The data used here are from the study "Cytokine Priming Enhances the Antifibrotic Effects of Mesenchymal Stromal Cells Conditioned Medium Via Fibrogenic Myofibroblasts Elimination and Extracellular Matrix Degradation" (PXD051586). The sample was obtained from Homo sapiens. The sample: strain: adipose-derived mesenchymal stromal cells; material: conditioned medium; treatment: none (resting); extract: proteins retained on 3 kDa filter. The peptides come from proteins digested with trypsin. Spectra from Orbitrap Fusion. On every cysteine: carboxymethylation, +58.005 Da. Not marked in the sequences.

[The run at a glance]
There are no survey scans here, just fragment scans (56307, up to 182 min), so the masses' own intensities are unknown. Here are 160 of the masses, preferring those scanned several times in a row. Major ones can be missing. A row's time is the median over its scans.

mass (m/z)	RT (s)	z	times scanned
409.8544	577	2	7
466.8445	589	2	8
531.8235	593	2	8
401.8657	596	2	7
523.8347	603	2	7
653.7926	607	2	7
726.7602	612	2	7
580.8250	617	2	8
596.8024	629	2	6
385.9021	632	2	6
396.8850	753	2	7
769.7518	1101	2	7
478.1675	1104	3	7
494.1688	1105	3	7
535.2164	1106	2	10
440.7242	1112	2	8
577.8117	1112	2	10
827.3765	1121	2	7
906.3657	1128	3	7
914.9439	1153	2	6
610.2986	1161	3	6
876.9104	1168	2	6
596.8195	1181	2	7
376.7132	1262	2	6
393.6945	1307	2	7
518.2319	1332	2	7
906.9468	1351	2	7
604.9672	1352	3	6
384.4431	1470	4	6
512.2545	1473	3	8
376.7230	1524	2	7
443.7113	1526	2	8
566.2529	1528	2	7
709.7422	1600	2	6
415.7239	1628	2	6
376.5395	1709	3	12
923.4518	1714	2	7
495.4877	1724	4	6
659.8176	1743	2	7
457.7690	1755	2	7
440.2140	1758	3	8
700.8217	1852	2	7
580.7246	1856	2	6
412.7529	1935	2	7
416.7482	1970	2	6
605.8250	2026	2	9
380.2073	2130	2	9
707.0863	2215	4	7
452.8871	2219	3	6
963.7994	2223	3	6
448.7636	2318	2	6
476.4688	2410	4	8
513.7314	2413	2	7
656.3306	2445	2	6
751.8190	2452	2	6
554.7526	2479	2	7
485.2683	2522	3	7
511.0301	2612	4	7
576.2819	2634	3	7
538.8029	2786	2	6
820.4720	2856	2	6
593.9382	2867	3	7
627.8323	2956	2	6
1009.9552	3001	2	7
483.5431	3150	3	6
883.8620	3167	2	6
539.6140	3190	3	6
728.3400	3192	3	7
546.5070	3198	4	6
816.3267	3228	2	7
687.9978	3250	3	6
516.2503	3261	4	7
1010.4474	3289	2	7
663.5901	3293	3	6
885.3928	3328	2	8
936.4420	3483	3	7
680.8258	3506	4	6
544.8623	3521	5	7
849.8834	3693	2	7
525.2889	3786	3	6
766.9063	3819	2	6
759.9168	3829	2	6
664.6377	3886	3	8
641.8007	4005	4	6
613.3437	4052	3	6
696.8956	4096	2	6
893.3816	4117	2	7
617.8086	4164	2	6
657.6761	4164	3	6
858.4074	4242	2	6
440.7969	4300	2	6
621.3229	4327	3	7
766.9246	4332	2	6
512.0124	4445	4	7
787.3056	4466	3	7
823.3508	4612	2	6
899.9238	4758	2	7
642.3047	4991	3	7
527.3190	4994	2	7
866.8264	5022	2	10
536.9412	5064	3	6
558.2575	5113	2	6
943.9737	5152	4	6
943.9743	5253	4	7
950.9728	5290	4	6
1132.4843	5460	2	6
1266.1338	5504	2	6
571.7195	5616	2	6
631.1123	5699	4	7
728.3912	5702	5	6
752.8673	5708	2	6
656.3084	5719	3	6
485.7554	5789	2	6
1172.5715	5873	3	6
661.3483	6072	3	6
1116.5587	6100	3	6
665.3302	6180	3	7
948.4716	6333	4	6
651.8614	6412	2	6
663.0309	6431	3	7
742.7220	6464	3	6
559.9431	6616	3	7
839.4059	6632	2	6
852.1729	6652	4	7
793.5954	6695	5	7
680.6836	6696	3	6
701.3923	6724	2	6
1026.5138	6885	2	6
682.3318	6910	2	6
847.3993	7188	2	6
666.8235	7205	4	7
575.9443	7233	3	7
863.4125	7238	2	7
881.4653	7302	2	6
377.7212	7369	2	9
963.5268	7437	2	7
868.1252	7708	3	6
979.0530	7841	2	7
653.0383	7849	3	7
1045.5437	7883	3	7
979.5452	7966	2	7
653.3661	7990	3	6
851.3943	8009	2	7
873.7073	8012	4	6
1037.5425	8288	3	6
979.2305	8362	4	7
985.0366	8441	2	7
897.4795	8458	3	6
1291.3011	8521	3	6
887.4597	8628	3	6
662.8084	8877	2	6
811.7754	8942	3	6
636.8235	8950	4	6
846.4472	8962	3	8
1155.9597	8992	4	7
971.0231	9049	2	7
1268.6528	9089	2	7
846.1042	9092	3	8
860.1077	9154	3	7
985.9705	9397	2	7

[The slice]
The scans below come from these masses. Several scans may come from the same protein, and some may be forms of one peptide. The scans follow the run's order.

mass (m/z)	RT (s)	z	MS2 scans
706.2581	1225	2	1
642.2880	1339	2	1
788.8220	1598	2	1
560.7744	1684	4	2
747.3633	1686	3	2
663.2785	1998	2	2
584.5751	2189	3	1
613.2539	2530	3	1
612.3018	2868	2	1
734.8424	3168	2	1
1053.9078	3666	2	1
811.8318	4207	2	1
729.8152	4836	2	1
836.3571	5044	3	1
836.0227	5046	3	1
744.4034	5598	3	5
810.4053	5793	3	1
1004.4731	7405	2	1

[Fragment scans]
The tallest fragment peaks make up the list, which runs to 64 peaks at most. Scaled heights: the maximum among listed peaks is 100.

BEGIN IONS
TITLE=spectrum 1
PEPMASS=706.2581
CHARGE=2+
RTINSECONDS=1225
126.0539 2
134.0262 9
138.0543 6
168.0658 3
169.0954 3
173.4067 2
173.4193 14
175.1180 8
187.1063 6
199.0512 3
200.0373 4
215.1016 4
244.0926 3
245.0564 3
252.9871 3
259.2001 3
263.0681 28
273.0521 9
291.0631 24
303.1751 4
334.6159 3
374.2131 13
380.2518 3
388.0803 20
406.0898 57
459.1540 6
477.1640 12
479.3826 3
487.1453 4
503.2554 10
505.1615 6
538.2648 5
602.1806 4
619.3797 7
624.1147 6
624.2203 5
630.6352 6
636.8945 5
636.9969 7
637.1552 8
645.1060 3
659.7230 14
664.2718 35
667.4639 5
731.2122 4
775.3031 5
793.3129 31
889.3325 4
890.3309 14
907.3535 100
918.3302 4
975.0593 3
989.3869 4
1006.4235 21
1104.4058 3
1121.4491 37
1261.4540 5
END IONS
Fragment ions: y1 +R (175.1180); y2 +Q (303.1751); y3 +A (374.2131); y4 +E (503.2554); y5 +C (664.2718); y6 +E (793.3129); y7 +N (907.3535); y8 +V (1006.4235); y9 +D (1121.4491); b2 +CE (291.0631); b3 +D (406.0898); b4 +V (505.1615); y6-H2O (775.3031); y7-NH3 (890.3309); y8-NH3 (989.3869); b2-H2O (273.0521); b3-H2O (388.0803); b4-H2O (487.1453); b6-NH3 (731.2122); a1 (134.0262); a2 (263.0681); a4 (477.1640); internal DV-CO (187.1063); internal DV (215.1016); internal NE (244.0926)
Potential peptides:
1. CEDVNECEAQR	0.99
Protein: Fibulin-2 (FBLN2, P98095)

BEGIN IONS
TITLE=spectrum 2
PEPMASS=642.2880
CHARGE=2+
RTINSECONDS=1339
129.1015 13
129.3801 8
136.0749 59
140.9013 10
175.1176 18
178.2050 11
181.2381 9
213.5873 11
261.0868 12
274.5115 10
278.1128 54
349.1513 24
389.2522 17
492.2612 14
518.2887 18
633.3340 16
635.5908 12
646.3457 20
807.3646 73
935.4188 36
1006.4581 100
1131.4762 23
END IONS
Fragment ions: y1 +R (175.1176); y3 +TI (389.2522); y4 +E (518.2887); y5 +Q (646.3457); y6 +C (807.3646); y7 +Q (935.4188); y8 +A (1006.4581); b2 +YN (278.1128); b3 +A (349.1513); b2-NH3 (261.0868); imm(Y) (136.0749)
Potential peptides:
1. YNAQCQETIR	0.99
Protein: Midkine (MDK, P21741)

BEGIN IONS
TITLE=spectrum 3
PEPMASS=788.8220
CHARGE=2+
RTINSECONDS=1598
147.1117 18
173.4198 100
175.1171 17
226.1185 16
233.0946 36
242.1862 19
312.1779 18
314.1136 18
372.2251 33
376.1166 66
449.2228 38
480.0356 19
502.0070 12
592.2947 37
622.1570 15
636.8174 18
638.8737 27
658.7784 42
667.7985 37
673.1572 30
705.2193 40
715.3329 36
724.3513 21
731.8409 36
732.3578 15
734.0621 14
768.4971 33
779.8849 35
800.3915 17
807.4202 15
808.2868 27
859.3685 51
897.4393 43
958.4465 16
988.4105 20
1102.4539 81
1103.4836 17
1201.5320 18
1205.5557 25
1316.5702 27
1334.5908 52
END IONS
Fragment ions: y1 +R (175.1171); y2 +H (312.1779); y7 (859.3685); y8 +E (988.4105); y9 +N (1102.4539); y10 +V (1201.5320); y11(2+) +D (658.7784); b3 +CVD (376.1166); a2 (233.0946)
Potential peptides:
1. CVDVNECETGVHR	0.99
Protein: Fibulin-2 (FBLN2, P98095)

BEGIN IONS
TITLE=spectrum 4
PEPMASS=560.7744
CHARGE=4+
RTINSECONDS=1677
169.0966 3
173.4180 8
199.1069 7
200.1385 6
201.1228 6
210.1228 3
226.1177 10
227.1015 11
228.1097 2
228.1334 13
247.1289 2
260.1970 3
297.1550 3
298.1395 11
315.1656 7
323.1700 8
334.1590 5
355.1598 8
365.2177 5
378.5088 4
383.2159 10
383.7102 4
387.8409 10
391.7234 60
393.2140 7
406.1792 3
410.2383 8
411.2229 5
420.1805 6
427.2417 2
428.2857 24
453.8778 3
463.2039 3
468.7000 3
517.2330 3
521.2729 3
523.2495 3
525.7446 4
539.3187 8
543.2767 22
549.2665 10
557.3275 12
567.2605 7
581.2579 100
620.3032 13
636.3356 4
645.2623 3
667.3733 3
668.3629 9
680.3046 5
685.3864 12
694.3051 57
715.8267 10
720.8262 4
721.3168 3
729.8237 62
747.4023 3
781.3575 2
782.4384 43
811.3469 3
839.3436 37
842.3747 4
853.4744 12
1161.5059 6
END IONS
Fragment ions: y2 +LK (260.1970); y4 +PA (428.2857); y5 +E (557.3275); y6 +Q (685.3864); y7 +P (782.4384); y7(2+) (391.7234); y8 +A (853.4744); y8(2+) (427.2417); b5 (645.2623); b7 +GH (839.3436); b7(2+) (420.1805); b8(2+) +P (468.7000); b9(2+) +P (517.2330); b10 +Q (1161.5059); b10(2+) (581.2579); b10(3+) (387.8409); b12(2+) +PE (694.3051); b12(3+) (463.2039); b13(2+) +A (729.8237); b15(2+) +PQ (842.3747); y5-H2O (539.3187); y6-H2O (667.3733); y6-NH3 (668.3629); b13-NH3(2+) (721.3168); a7 (811.3469); internal AP (169.0966); internal PE-CO (199.1069); internal PQ (226.1177); internal PE (227.1015); internal APQ (297.1550); internal PEA (298.1395); internal PPQ (323.1700); internal QPE (355.1598); internal EPAL (411.2229); internal PQPEA (523.2495); internal PPQPE (549.2665); internal PPQPEA (620.3032); internal PQEPAL (636.3356)
Potential peptides:
1. TCRPEGHPPQPEAPQEPALK	0.99
Protein: Fibulin-2 (FBLN2, P98095)

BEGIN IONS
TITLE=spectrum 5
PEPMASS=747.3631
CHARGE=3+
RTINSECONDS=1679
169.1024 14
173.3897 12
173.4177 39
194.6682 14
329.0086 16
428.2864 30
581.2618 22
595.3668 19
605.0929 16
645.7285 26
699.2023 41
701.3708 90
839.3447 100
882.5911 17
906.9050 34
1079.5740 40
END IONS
The same neutral mass as scan 4, in a different charge state and at about the same time. Recurring here: that scan's b7, b10(2+) and y4.
Fragment ions: y4 (428.2864); y10 (1079.5740); y13(2+) +PPQ (701.3708); b7 (839.3447); b10(2+) +PPQ (581.2618); b16(2+) (906.9050)
Potential peptides:
1. TCRPEGHPPQPEAPQEPALK	0.60
Protein: Fibulin-2 (FBLN2, P98095), if the peptide is right

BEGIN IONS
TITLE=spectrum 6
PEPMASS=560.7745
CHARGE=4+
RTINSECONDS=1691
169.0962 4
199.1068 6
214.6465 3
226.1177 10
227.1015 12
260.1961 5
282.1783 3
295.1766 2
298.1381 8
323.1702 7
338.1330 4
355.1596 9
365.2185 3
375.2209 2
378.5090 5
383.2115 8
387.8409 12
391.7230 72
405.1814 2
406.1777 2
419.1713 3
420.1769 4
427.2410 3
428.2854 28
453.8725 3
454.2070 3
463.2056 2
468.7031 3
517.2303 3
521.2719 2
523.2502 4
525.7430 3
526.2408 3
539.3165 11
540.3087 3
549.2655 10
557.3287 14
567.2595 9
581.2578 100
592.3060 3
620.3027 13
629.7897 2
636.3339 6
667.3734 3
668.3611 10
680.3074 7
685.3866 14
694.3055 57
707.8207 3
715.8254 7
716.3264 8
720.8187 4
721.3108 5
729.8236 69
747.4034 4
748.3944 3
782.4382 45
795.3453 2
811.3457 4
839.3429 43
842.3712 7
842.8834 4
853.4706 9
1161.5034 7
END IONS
Same precursor as scan 4 and at about the same time. The peaks in common include that scan's y2, y4, y5, y6, y7, y7(2+), y8 and y8(2+).
Fragment ions: y2 +LK (260.1961); y4 +PA (428.2854); y4(2+) (214.6465); y5 +E (557.3287); y6 +Q (685.3866); y7 +P (782.4382); y7(2+) (391.7230); y8 +A (853.4706); y8(2+) (427.2410); b3 +TCR (419.1713); b7 (839.3429); b7(2+) (420.1769); b8(2+) +P (468.7031); b9(2+) +P (517.2303); b10 +Q (1161.5034); b10(2+) (581.2578); b10(3+) (387.8409); b11(2+) +P (629.7897); b12(2+) +E (694.3055); b12(3+) (463.2056); b13(2+) +A (729.8236); b15(2+) +PQ (842.3712); y5-H2O (539.3165); y6-H2O (667.3734); y6-NH3 (668.3611); y7-NH3(2+) (383.2115); b13-H2O(2+) (720.8187); b13-NH3(2+) (721.3108); a7 (811.3457); internal AP (169.0962); internal PE-CO (199.1068); internal PQ (226.1177); internal PE (227.1015); internal PAL (282.1783); internal PEA (298.1381); internal PPQ (323.1702); internal QPE (355.1596); internal PQPEA (523.2502); internal PPQPE (549.2655); internal PPQPEA (620.3027); internal PQEPAL (636.3339)
Potential peptides:
1. TCRPEGHPPQPEAPQEPALK	0.99
Protein: Fibulin-2 (FBLN2, P98095)

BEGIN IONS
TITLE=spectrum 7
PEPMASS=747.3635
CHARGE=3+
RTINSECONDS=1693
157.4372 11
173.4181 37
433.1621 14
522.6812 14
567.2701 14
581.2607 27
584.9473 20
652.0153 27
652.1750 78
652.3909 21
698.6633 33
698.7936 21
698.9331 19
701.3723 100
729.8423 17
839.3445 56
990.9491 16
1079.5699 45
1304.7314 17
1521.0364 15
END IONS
Fragment ions: y10 (1079.5699); y13(2+) +PPQ (701.3723); b7 (839.3445); b10(2+) +PPQ (581.2607); b18(2+) (990.9491)
Potential peptides:
1. TCRPEGHPPQPEAPQEPALK	0.60
Protein: Fibulin-2 (FBLN2, P98095), if the peptide is right

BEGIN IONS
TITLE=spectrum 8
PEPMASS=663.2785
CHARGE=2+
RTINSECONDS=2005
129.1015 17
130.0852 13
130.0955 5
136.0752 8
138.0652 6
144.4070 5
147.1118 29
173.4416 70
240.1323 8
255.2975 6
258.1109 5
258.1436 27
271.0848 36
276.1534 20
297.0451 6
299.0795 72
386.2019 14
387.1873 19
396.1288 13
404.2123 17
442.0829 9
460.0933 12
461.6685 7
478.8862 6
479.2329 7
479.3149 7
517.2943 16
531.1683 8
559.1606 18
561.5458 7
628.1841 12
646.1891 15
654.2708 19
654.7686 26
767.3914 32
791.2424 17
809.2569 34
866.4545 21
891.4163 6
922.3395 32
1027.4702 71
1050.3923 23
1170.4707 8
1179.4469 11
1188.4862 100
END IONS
Fragment ions: y1 +K (147.1118); y2 +E (276.1534); y3 +Q (404.2123); y4 +L (517.2943); y6 +SY (767.3914); y7 +V (866.4545); y8 +C (1027.4702); y9 +C (1188.4862); b2 +HC (299.0795); b3 +C (460.0933); b4 +V (559.1606); b5 +S (646.1891); b6 +Y (809.2569); b7 +L (922.3395); b7(2+) (461.6685); b8 +Q (1050.3923); b9 +E (1179.4469); y1-H2O (129.1015); y1-NH3 (130.0852); y2-H2O (258.1436); y3-H2O (386.2019); y3-NH3 (387.1873); y9-H2O (1170.4707); b3-H2O (442.0829); b5-H2O (628.1841); b6-H2O (791.2424); b6-H2O(2+) (396.1288); a2 (271.0848); a4 (531.1683); p-H2O(2+) (654.2708); p-NH3(2+) (654.7686); imm(Y) (136.0752)
Potential peptides:
1. HCCVSYLQEK	0.99
Protein: Fibulin-2 (FBLN2, P98095)

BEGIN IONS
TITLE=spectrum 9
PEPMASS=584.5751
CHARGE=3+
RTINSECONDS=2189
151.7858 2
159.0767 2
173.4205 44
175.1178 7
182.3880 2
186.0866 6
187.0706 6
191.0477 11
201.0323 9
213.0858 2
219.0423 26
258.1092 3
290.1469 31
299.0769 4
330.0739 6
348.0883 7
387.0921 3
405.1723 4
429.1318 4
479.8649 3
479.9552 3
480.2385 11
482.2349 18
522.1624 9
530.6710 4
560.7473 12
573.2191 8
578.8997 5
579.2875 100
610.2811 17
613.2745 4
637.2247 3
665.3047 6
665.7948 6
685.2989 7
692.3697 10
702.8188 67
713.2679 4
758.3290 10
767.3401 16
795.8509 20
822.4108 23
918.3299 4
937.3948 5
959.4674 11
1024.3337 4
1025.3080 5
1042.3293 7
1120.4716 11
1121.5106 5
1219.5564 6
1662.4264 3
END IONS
Fragment ions: y1 +R (175.1178); y4 +GSY (482.2349); y5 +P (579.2875); y5(2+) (290.1469); y6 +L (692.3697); y8 +H[Oxidation]N (959.4674); y8(2+) (480.2385); y9 +C (1120.4716); y9(2+) (560.7473); y10 +V (1219.5564); y10(2+) (610.2811); y12(2+) +GQ (702.8188); y13(2+) +E (767.3401); y14(2+) +G (795.8509); b2 +CG (219.0423); b3 +E (348.0883); b9(2+) (530.6710); y11-H2O(2+) (665.3047); y11-NH3(2+) (665.7948); y13-H2O(2+) (758.3290); b2-H2O (201.0323); b3-H2O (330.0739); b4-H2O (387.0921); b9-H2O (1042.3293); b9-NH3(2+) (522.1624); a2 (191.0477); p-NH3(3+) (578.8997); internal GE-CO (159.0767); internal GQ (186.0866); internal GE (187.0706)
Potential peptides:
1. CGEGQVCH[Oxidation]NLPGSYR	0.25
Protein: Fibulin-2 (FBLN2, P98095), if the peptide is right

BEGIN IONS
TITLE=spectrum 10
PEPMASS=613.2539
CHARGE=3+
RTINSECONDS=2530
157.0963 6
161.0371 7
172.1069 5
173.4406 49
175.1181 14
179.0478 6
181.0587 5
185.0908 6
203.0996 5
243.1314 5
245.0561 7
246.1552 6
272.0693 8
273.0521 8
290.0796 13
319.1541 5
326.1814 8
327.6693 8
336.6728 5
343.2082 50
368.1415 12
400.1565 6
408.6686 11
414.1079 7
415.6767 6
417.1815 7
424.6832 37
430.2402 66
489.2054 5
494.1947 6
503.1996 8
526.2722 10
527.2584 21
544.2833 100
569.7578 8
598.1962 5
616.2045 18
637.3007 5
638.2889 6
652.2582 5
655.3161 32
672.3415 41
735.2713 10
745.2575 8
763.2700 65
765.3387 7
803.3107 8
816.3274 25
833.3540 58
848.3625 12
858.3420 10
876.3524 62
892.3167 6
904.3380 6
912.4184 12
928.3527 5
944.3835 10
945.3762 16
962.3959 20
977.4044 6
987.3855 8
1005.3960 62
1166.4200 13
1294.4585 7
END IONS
Fragment ions: y1 +R (175.1181); y2 +A (246.1552); y3 +P (343.2082); y3(2+) (172.1069); y4 +S (430.2402); y5 +N (544.2833); y6 +Q (672.3415); y6(2+) (336.6728); y7 +C (833.3540); y7(2+) (417.1815); y8 +E (962.3959); b2 +TT (203.0996); b5 +CHD (616.2045); b6 +F (763.2700); b7 +L (876.3524); b8 +E (1005.3960); b8(2+) (503.1996); b9 +C (1166.4200); b10 +Q (1294.4585); y3-NH3 (326.1814); y5-H2O (526.2722); y5-NH3 (527.2584); y6-NH3 (655.3161); y6-H2O(2+) (327.6693); y7-NH3 (816.3274); y7-NH3(2+) (408.6686); y8-H2O (944.3835); y8-NH3 (945.3762); b2-H2O (185.0908); b5-H2O (598.1962); b6-H2O (745.2575); b7-H2O (858.3420); b8-H2O (987.3855); b8-H2O(2+) (494.1947); a6 (735.2713); a7 (848.3625); a8 (977.4044); internal LE (243.1314); internal CQ (290.0796); internal CHD (414.1079)
Potential peptides:
1. TTCHDFLECQNSPAR	0.99
Protein: Fibulin-2 (FBLN2, P98095)

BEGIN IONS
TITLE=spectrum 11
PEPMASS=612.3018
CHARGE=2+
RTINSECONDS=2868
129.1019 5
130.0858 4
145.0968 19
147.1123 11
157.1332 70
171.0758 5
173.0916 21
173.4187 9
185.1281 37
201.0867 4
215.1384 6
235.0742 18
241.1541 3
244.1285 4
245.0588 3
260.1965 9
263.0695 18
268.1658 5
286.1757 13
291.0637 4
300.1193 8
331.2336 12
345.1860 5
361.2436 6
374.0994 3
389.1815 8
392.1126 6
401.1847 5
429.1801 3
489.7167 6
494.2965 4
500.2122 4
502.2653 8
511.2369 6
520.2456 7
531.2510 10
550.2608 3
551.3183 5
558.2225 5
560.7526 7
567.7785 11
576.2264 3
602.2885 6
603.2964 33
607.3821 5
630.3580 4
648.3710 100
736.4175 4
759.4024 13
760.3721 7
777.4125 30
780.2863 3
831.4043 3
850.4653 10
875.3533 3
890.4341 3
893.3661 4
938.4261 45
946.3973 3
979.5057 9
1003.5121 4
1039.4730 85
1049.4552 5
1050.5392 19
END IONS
Fragment ions: y1 +K (147.1123); y2 +L (260.1965); y3 +A (331.2336); y4 +Y (494.2965); y5 +G (551.3183); y6 +P (648.3710); y7 +E (777.4125); y8 +C (938.4261); y9 +T (1039.4730); y9(2+) (520.2456); b2 +AL (185.1281); b3 +T (286.1757); b5 +CE (576.2264); b8 +PGY (893.3661); y1-H2O (129.1019); y1-NH3 (130.0858); y7-H2O (759.4024); y9-H2O(2+) (511.2369); y10-H2O(2+) (567.7785); b3-H2O (268.1658); b4-H2O (429.1801); b5-H2O (558.2225); b8-H2O (875.3533); b9-H2O (946.3973); a2 (157.1332); p-H2O(2+) (603.2964); internal LT (215.1384); internal TC-CO (235.0742); internal TC-H2O (245.0588); internal TC (263.0695); internal CE (291.0637); internal TCE-H2O (374.0994); internal PGYA (389.1815); internal TCE (392.1126); internal PGYAL (502.2653)
Potential peptides:
1. ALTCEPGYALK	0.99
Protein: Fibulin-2 (FBLN2, P98095)

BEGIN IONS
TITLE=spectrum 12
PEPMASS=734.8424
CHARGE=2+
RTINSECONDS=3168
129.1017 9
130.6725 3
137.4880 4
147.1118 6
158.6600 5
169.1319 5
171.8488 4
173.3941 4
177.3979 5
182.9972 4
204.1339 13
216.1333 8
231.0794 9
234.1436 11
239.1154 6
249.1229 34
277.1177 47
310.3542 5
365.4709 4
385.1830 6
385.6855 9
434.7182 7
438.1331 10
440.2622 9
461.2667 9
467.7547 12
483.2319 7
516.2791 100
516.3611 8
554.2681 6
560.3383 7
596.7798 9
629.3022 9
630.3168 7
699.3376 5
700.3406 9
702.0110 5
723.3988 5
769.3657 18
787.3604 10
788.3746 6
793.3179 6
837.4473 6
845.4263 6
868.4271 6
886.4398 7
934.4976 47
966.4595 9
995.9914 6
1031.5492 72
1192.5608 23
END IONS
Fragment ions: y1 +K (147.1118); y2 +S (234.1436); y4 +QV (461.2667); y5 +V (560.3383); y6 +Y (723.3988); y7 +N (837.4473); y8 +P (934.4976); y8(2+) (467.7547); y9 +P (1031.5492); y9(2+) (516.2791); y10 +C (1192.5608); y10(2+) (596.7798); b2 +FE (277.1177); b3 +C (438.1331); y1-H2O (129.1017); y2-H2O (216.1333); a2 (249.1229)
Potential peptides:
1. FECPPNYVQVSK	0.99
Protein: Fibulin-2 (FBLN2, P98095)

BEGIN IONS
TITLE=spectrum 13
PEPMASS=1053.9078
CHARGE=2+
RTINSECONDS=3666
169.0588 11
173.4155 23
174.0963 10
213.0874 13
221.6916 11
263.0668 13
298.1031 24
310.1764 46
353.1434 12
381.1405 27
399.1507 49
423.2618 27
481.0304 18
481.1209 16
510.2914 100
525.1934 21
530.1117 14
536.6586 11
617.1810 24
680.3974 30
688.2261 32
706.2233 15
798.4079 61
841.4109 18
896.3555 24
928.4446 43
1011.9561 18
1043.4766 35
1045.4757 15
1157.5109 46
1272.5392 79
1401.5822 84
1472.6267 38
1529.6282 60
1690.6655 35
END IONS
Fragment ions: y2 +YK (310.1764); y3 +L (423.2618); y4 +S (510.2914); y6 +GI (680.3974); y7 +C (841.4109); y8 +S (928.4446); y9 +D (1043.4766); y10 +N (1157.5109); y11 +D (1272.5392); y12 +E (1401.5822); y13 +A (1472.6267); y14 +G (1529.6282); y15 +C (1690.6655); y16(2+) +T (896.3555); b2-H2O (169.0588); b3-H2O (298.1031); b4-H2O (399.1507); b6-H2O (617.1810); b7-H2O (688.2261)
Potential peptides:
1. EGETCGAEDNDSCGISLYK	0.99
Protein: Fibulin-2 (FBLN2, P98095)

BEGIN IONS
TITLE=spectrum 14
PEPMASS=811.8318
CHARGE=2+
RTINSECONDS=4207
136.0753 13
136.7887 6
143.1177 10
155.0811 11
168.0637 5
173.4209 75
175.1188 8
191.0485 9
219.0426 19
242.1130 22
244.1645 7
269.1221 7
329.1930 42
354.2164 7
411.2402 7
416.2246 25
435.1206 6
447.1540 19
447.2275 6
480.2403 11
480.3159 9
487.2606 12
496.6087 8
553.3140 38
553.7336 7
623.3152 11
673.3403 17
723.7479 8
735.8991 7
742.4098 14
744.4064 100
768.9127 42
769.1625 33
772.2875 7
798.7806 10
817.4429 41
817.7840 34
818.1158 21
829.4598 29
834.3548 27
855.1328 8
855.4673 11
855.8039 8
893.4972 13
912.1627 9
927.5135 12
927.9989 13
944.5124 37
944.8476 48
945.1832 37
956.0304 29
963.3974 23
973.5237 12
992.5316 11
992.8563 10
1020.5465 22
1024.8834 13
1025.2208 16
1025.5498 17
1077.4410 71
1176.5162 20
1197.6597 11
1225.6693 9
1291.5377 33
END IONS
Fragment ions: y1 +R (175.1188); y3 +PG (329.1930); y4 +S (416.2246); y5 +A (487.2606); y6 +W (673.3403); y7 +C (834.3548); y8 +E (963.3974); y9 +N (1077.4410); y10 +V (1176.5162); y11 +D (1291.5377); b2 +GC (219.0426); b4 +ID (447.1540); b7-NH3 (772.2875); a2 (191.0485); internal SPG (242.1130)
Potential peptides:
1. GCIDVNECWASPGR	0.99
Protein: Fibulin-2 (FBLN2, P98095)

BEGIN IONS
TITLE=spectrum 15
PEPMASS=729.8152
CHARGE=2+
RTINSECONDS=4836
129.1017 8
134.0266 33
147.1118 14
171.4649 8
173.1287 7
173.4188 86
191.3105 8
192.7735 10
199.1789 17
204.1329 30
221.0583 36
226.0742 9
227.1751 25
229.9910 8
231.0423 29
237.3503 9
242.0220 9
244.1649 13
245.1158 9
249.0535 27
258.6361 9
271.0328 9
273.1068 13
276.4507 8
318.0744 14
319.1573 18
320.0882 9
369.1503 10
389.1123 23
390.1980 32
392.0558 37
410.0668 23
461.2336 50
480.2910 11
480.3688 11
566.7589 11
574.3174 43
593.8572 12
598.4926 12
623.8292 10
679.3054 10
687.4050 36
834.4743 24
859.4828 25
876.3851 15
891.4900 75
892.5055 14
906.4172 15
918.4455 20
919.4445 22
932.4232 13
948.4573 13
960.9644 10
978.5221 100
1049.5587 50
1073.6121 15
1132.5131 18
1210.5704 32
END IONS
Fragment ions: y1 +K (147.1118); y2 +G (204.1329); y3 +D (319.1573); y4 +A (390.1980); y5 +A (461.2336); y6 +L (574.3174); y7 +L (687.4050); y8 +F (834.4743); y9 +G (891.4900); y10 +S (978.5221); y11 +A (1049.5587); y12 +C (1210.5704); b2 +CS (249.0535); b3 +C (410.0668); y1-H2O (129.1017); b2-H2O (231.0423); b3-H2O (392.0558); a1 (134.0266); a2 (221.0583); internal LL-CO (199.1789); internal LL (227.1751); internal SCA (320.0882)
Potential peptides:
1. CSCASGFLLAADGK	0.99
Protein: Fibulin-2 (FBLN2, P98095)

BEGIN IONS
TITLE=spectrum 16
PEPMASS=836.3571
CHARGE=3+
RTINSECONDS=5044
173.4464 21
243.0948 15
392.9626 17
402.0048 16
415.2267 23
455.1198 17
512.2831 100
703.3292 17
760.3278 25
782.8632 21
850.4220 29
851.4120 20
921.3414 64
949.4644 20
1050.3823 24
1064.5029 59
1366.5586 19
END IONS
Fragment ions: y5 (415.2267); y6 +P (512.2831); y8 +SC (760.3278); y9 +C (921.3414); y10 +E (1050.3823); b7 (703.3292); b8 +F (850.4220); b9 +V (949.4644); b10 +D (1064.5029)
Potential peptides:
1. VPAGQSYFVDFGSTECSCPPGGGK at M+1	0.90
Protein: Fibulin-2 (FBLN2, P98095)

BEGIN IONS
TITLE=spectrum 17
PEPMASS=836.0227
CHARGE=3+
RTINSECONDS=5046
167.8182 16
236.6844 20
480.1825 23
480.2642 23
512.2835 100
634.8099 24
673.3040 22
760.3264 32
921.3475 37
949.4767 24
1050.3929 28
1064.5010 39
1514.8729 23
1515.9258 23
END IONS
Fragment ions: y6 (512.2835); y7 +C (673.3040); y8 +S (760.3264); y9 +C (921.3475); y10 +E (1050.3929); b9 (949.4767); b10 +D (1064.5010)
Potential peptides:
1. VPAGQSYFVDFGSTECSCPPGGGK	0.90
Protein: Fibulin-2 (FBLN2, P98095)

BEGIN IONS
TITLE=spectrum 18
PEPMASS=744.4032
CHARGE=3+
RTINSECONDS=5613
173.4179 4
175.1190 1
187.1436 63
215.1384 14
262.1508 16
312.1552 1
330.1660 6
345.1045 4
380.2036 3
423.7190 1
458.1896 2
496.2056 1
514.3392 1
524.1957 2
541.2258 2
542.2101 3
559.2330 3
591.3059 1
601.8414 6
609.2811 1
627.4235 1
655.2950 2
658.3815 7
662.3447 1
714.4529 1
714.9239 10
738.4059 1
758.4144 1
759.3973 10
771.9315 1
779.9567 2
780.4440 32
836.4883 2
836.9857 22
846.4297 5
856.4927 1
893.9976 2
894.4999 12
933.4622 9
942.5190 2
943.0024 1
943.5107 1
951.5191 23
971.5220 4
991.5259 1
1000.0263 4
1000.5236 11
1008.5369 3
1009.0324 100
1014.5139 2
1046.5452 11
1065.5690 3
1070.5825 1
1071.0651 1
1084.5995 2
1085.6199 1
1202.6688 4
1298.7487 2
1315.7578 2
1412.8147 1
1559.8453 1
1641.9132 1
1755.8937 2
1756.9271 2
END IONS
Fragment ions: no assignments
Potential peptides: no peptide assigned

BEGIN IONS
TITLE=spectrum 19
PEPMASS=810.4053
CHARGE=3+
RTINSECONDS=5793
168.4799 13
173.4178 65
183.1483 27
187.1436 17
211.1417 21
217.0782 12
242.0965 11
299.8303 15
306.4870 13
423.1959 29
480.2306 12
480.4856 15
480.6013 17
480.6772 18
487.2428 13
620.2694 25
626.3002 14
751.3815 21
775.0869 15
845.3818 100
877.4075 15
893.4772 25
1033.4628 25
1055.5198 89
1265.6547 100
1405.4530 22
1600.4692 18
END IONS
Fragment ions: y5 (620.2694); y7 +PQ (845.3818); y7(2+) (423.1959); y9 +PL (1055.5198); y11 +PL (1265.6547); b10-H2O (1033.4628)
Potential peptides:
1. SEFSQVASNTIPLPLPQPNTCK	0.60
Protein: Fibulin-2 (FBLN2, P98095), if the peptide is right

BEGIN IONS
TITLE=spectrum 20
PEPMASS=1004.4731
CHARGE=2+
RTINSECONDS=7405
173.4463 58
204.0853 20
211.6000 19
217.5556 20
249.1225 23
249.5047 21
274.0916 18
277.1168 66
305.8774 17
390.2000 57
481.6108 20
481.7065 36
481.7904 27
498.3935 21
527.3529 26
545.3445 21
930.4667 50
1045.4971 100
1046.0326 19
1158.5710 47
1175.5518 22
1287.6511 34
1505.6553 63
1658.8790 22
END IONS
Fragment ions: y5 (527.3529); y9 (930.4667); y10 +N[Deamidated] (1045.4971); y11 +L (1158.5710); y14 +GCE (1505.6553); b2 +FE (277.1168); b3 +L (390.2000); a2 (249.1225)
Potential peptides:
1. FELLGCELN[Deamidated]GCANPLGLK	0.90
Protein: Lactadherin (MFGE8, Q08431)

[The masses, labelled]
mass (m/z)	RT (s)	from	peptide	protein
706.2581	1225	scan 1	CEDVNECEAQR	FBLN2
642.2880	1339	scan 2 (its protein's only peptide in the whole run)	YNAQCQETIR	MDK (rests on one peptide)
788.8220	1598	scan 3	CVDVNECETGVHR	FBLN2
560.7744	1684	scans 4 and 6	TCRPEGHPPQPEAPQEPALK	FBLN2
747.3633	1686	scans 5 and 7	TCRPEGHPPQPEAPQEPALK (uncertain)	FBLN2, if the peptide is right
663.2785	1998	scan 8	HCCVSYLQEK	FBLN2
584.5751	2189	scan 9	CGEGQVCH[Oxidation]NLPGSYR (only a guess)	FBLN2, if the peptide is right
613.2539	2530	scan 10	TTCHDFLECQNSPAR	FBLN2
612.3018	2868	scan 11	ALTCEPGYALK	FBLN2
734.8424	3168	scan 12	FECPPNYVQVSK	FBLN2
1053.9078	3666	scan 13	EGETCGAEDNDSCGISLYK	FBLN2
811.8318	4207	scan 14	GCIDVNECWASPGR	FBLN2
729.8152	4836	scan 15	CSCASGFLLAADGK	FBLN2
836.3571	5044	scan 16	VPAGQSYFVDFGSTECSCPPGGGK at M+1	FBLN2
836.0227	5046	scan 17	VPAGQSYFVDFGSTECSCPPGGGK	FBLN2
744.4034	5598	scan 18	unassigned	-
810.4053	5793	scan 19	SEFSQVASNTIPLPLPQPNTCK (uncertain)	FBLN2, if the peptide is right
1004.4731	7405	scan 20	FELLGCELN[Deamidated]GCANPLGLK	MFGE8

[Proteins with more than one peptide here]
- Scans 1, 3, 4, 6, 8, 10, 11, 12, 13, 14, 15, 16 and 17: 11 peptides of Fibulin-2 (FBLN2, P98095). These scans cover residues 83-106, 478-487, 498-516, 643-662, 748-758, 856-868, 898-911, 926-939, 941-951, 1054-1065 and 1071-1085 of its 1184 residues. Scans 5, 7, 9 and 19 may belong here too.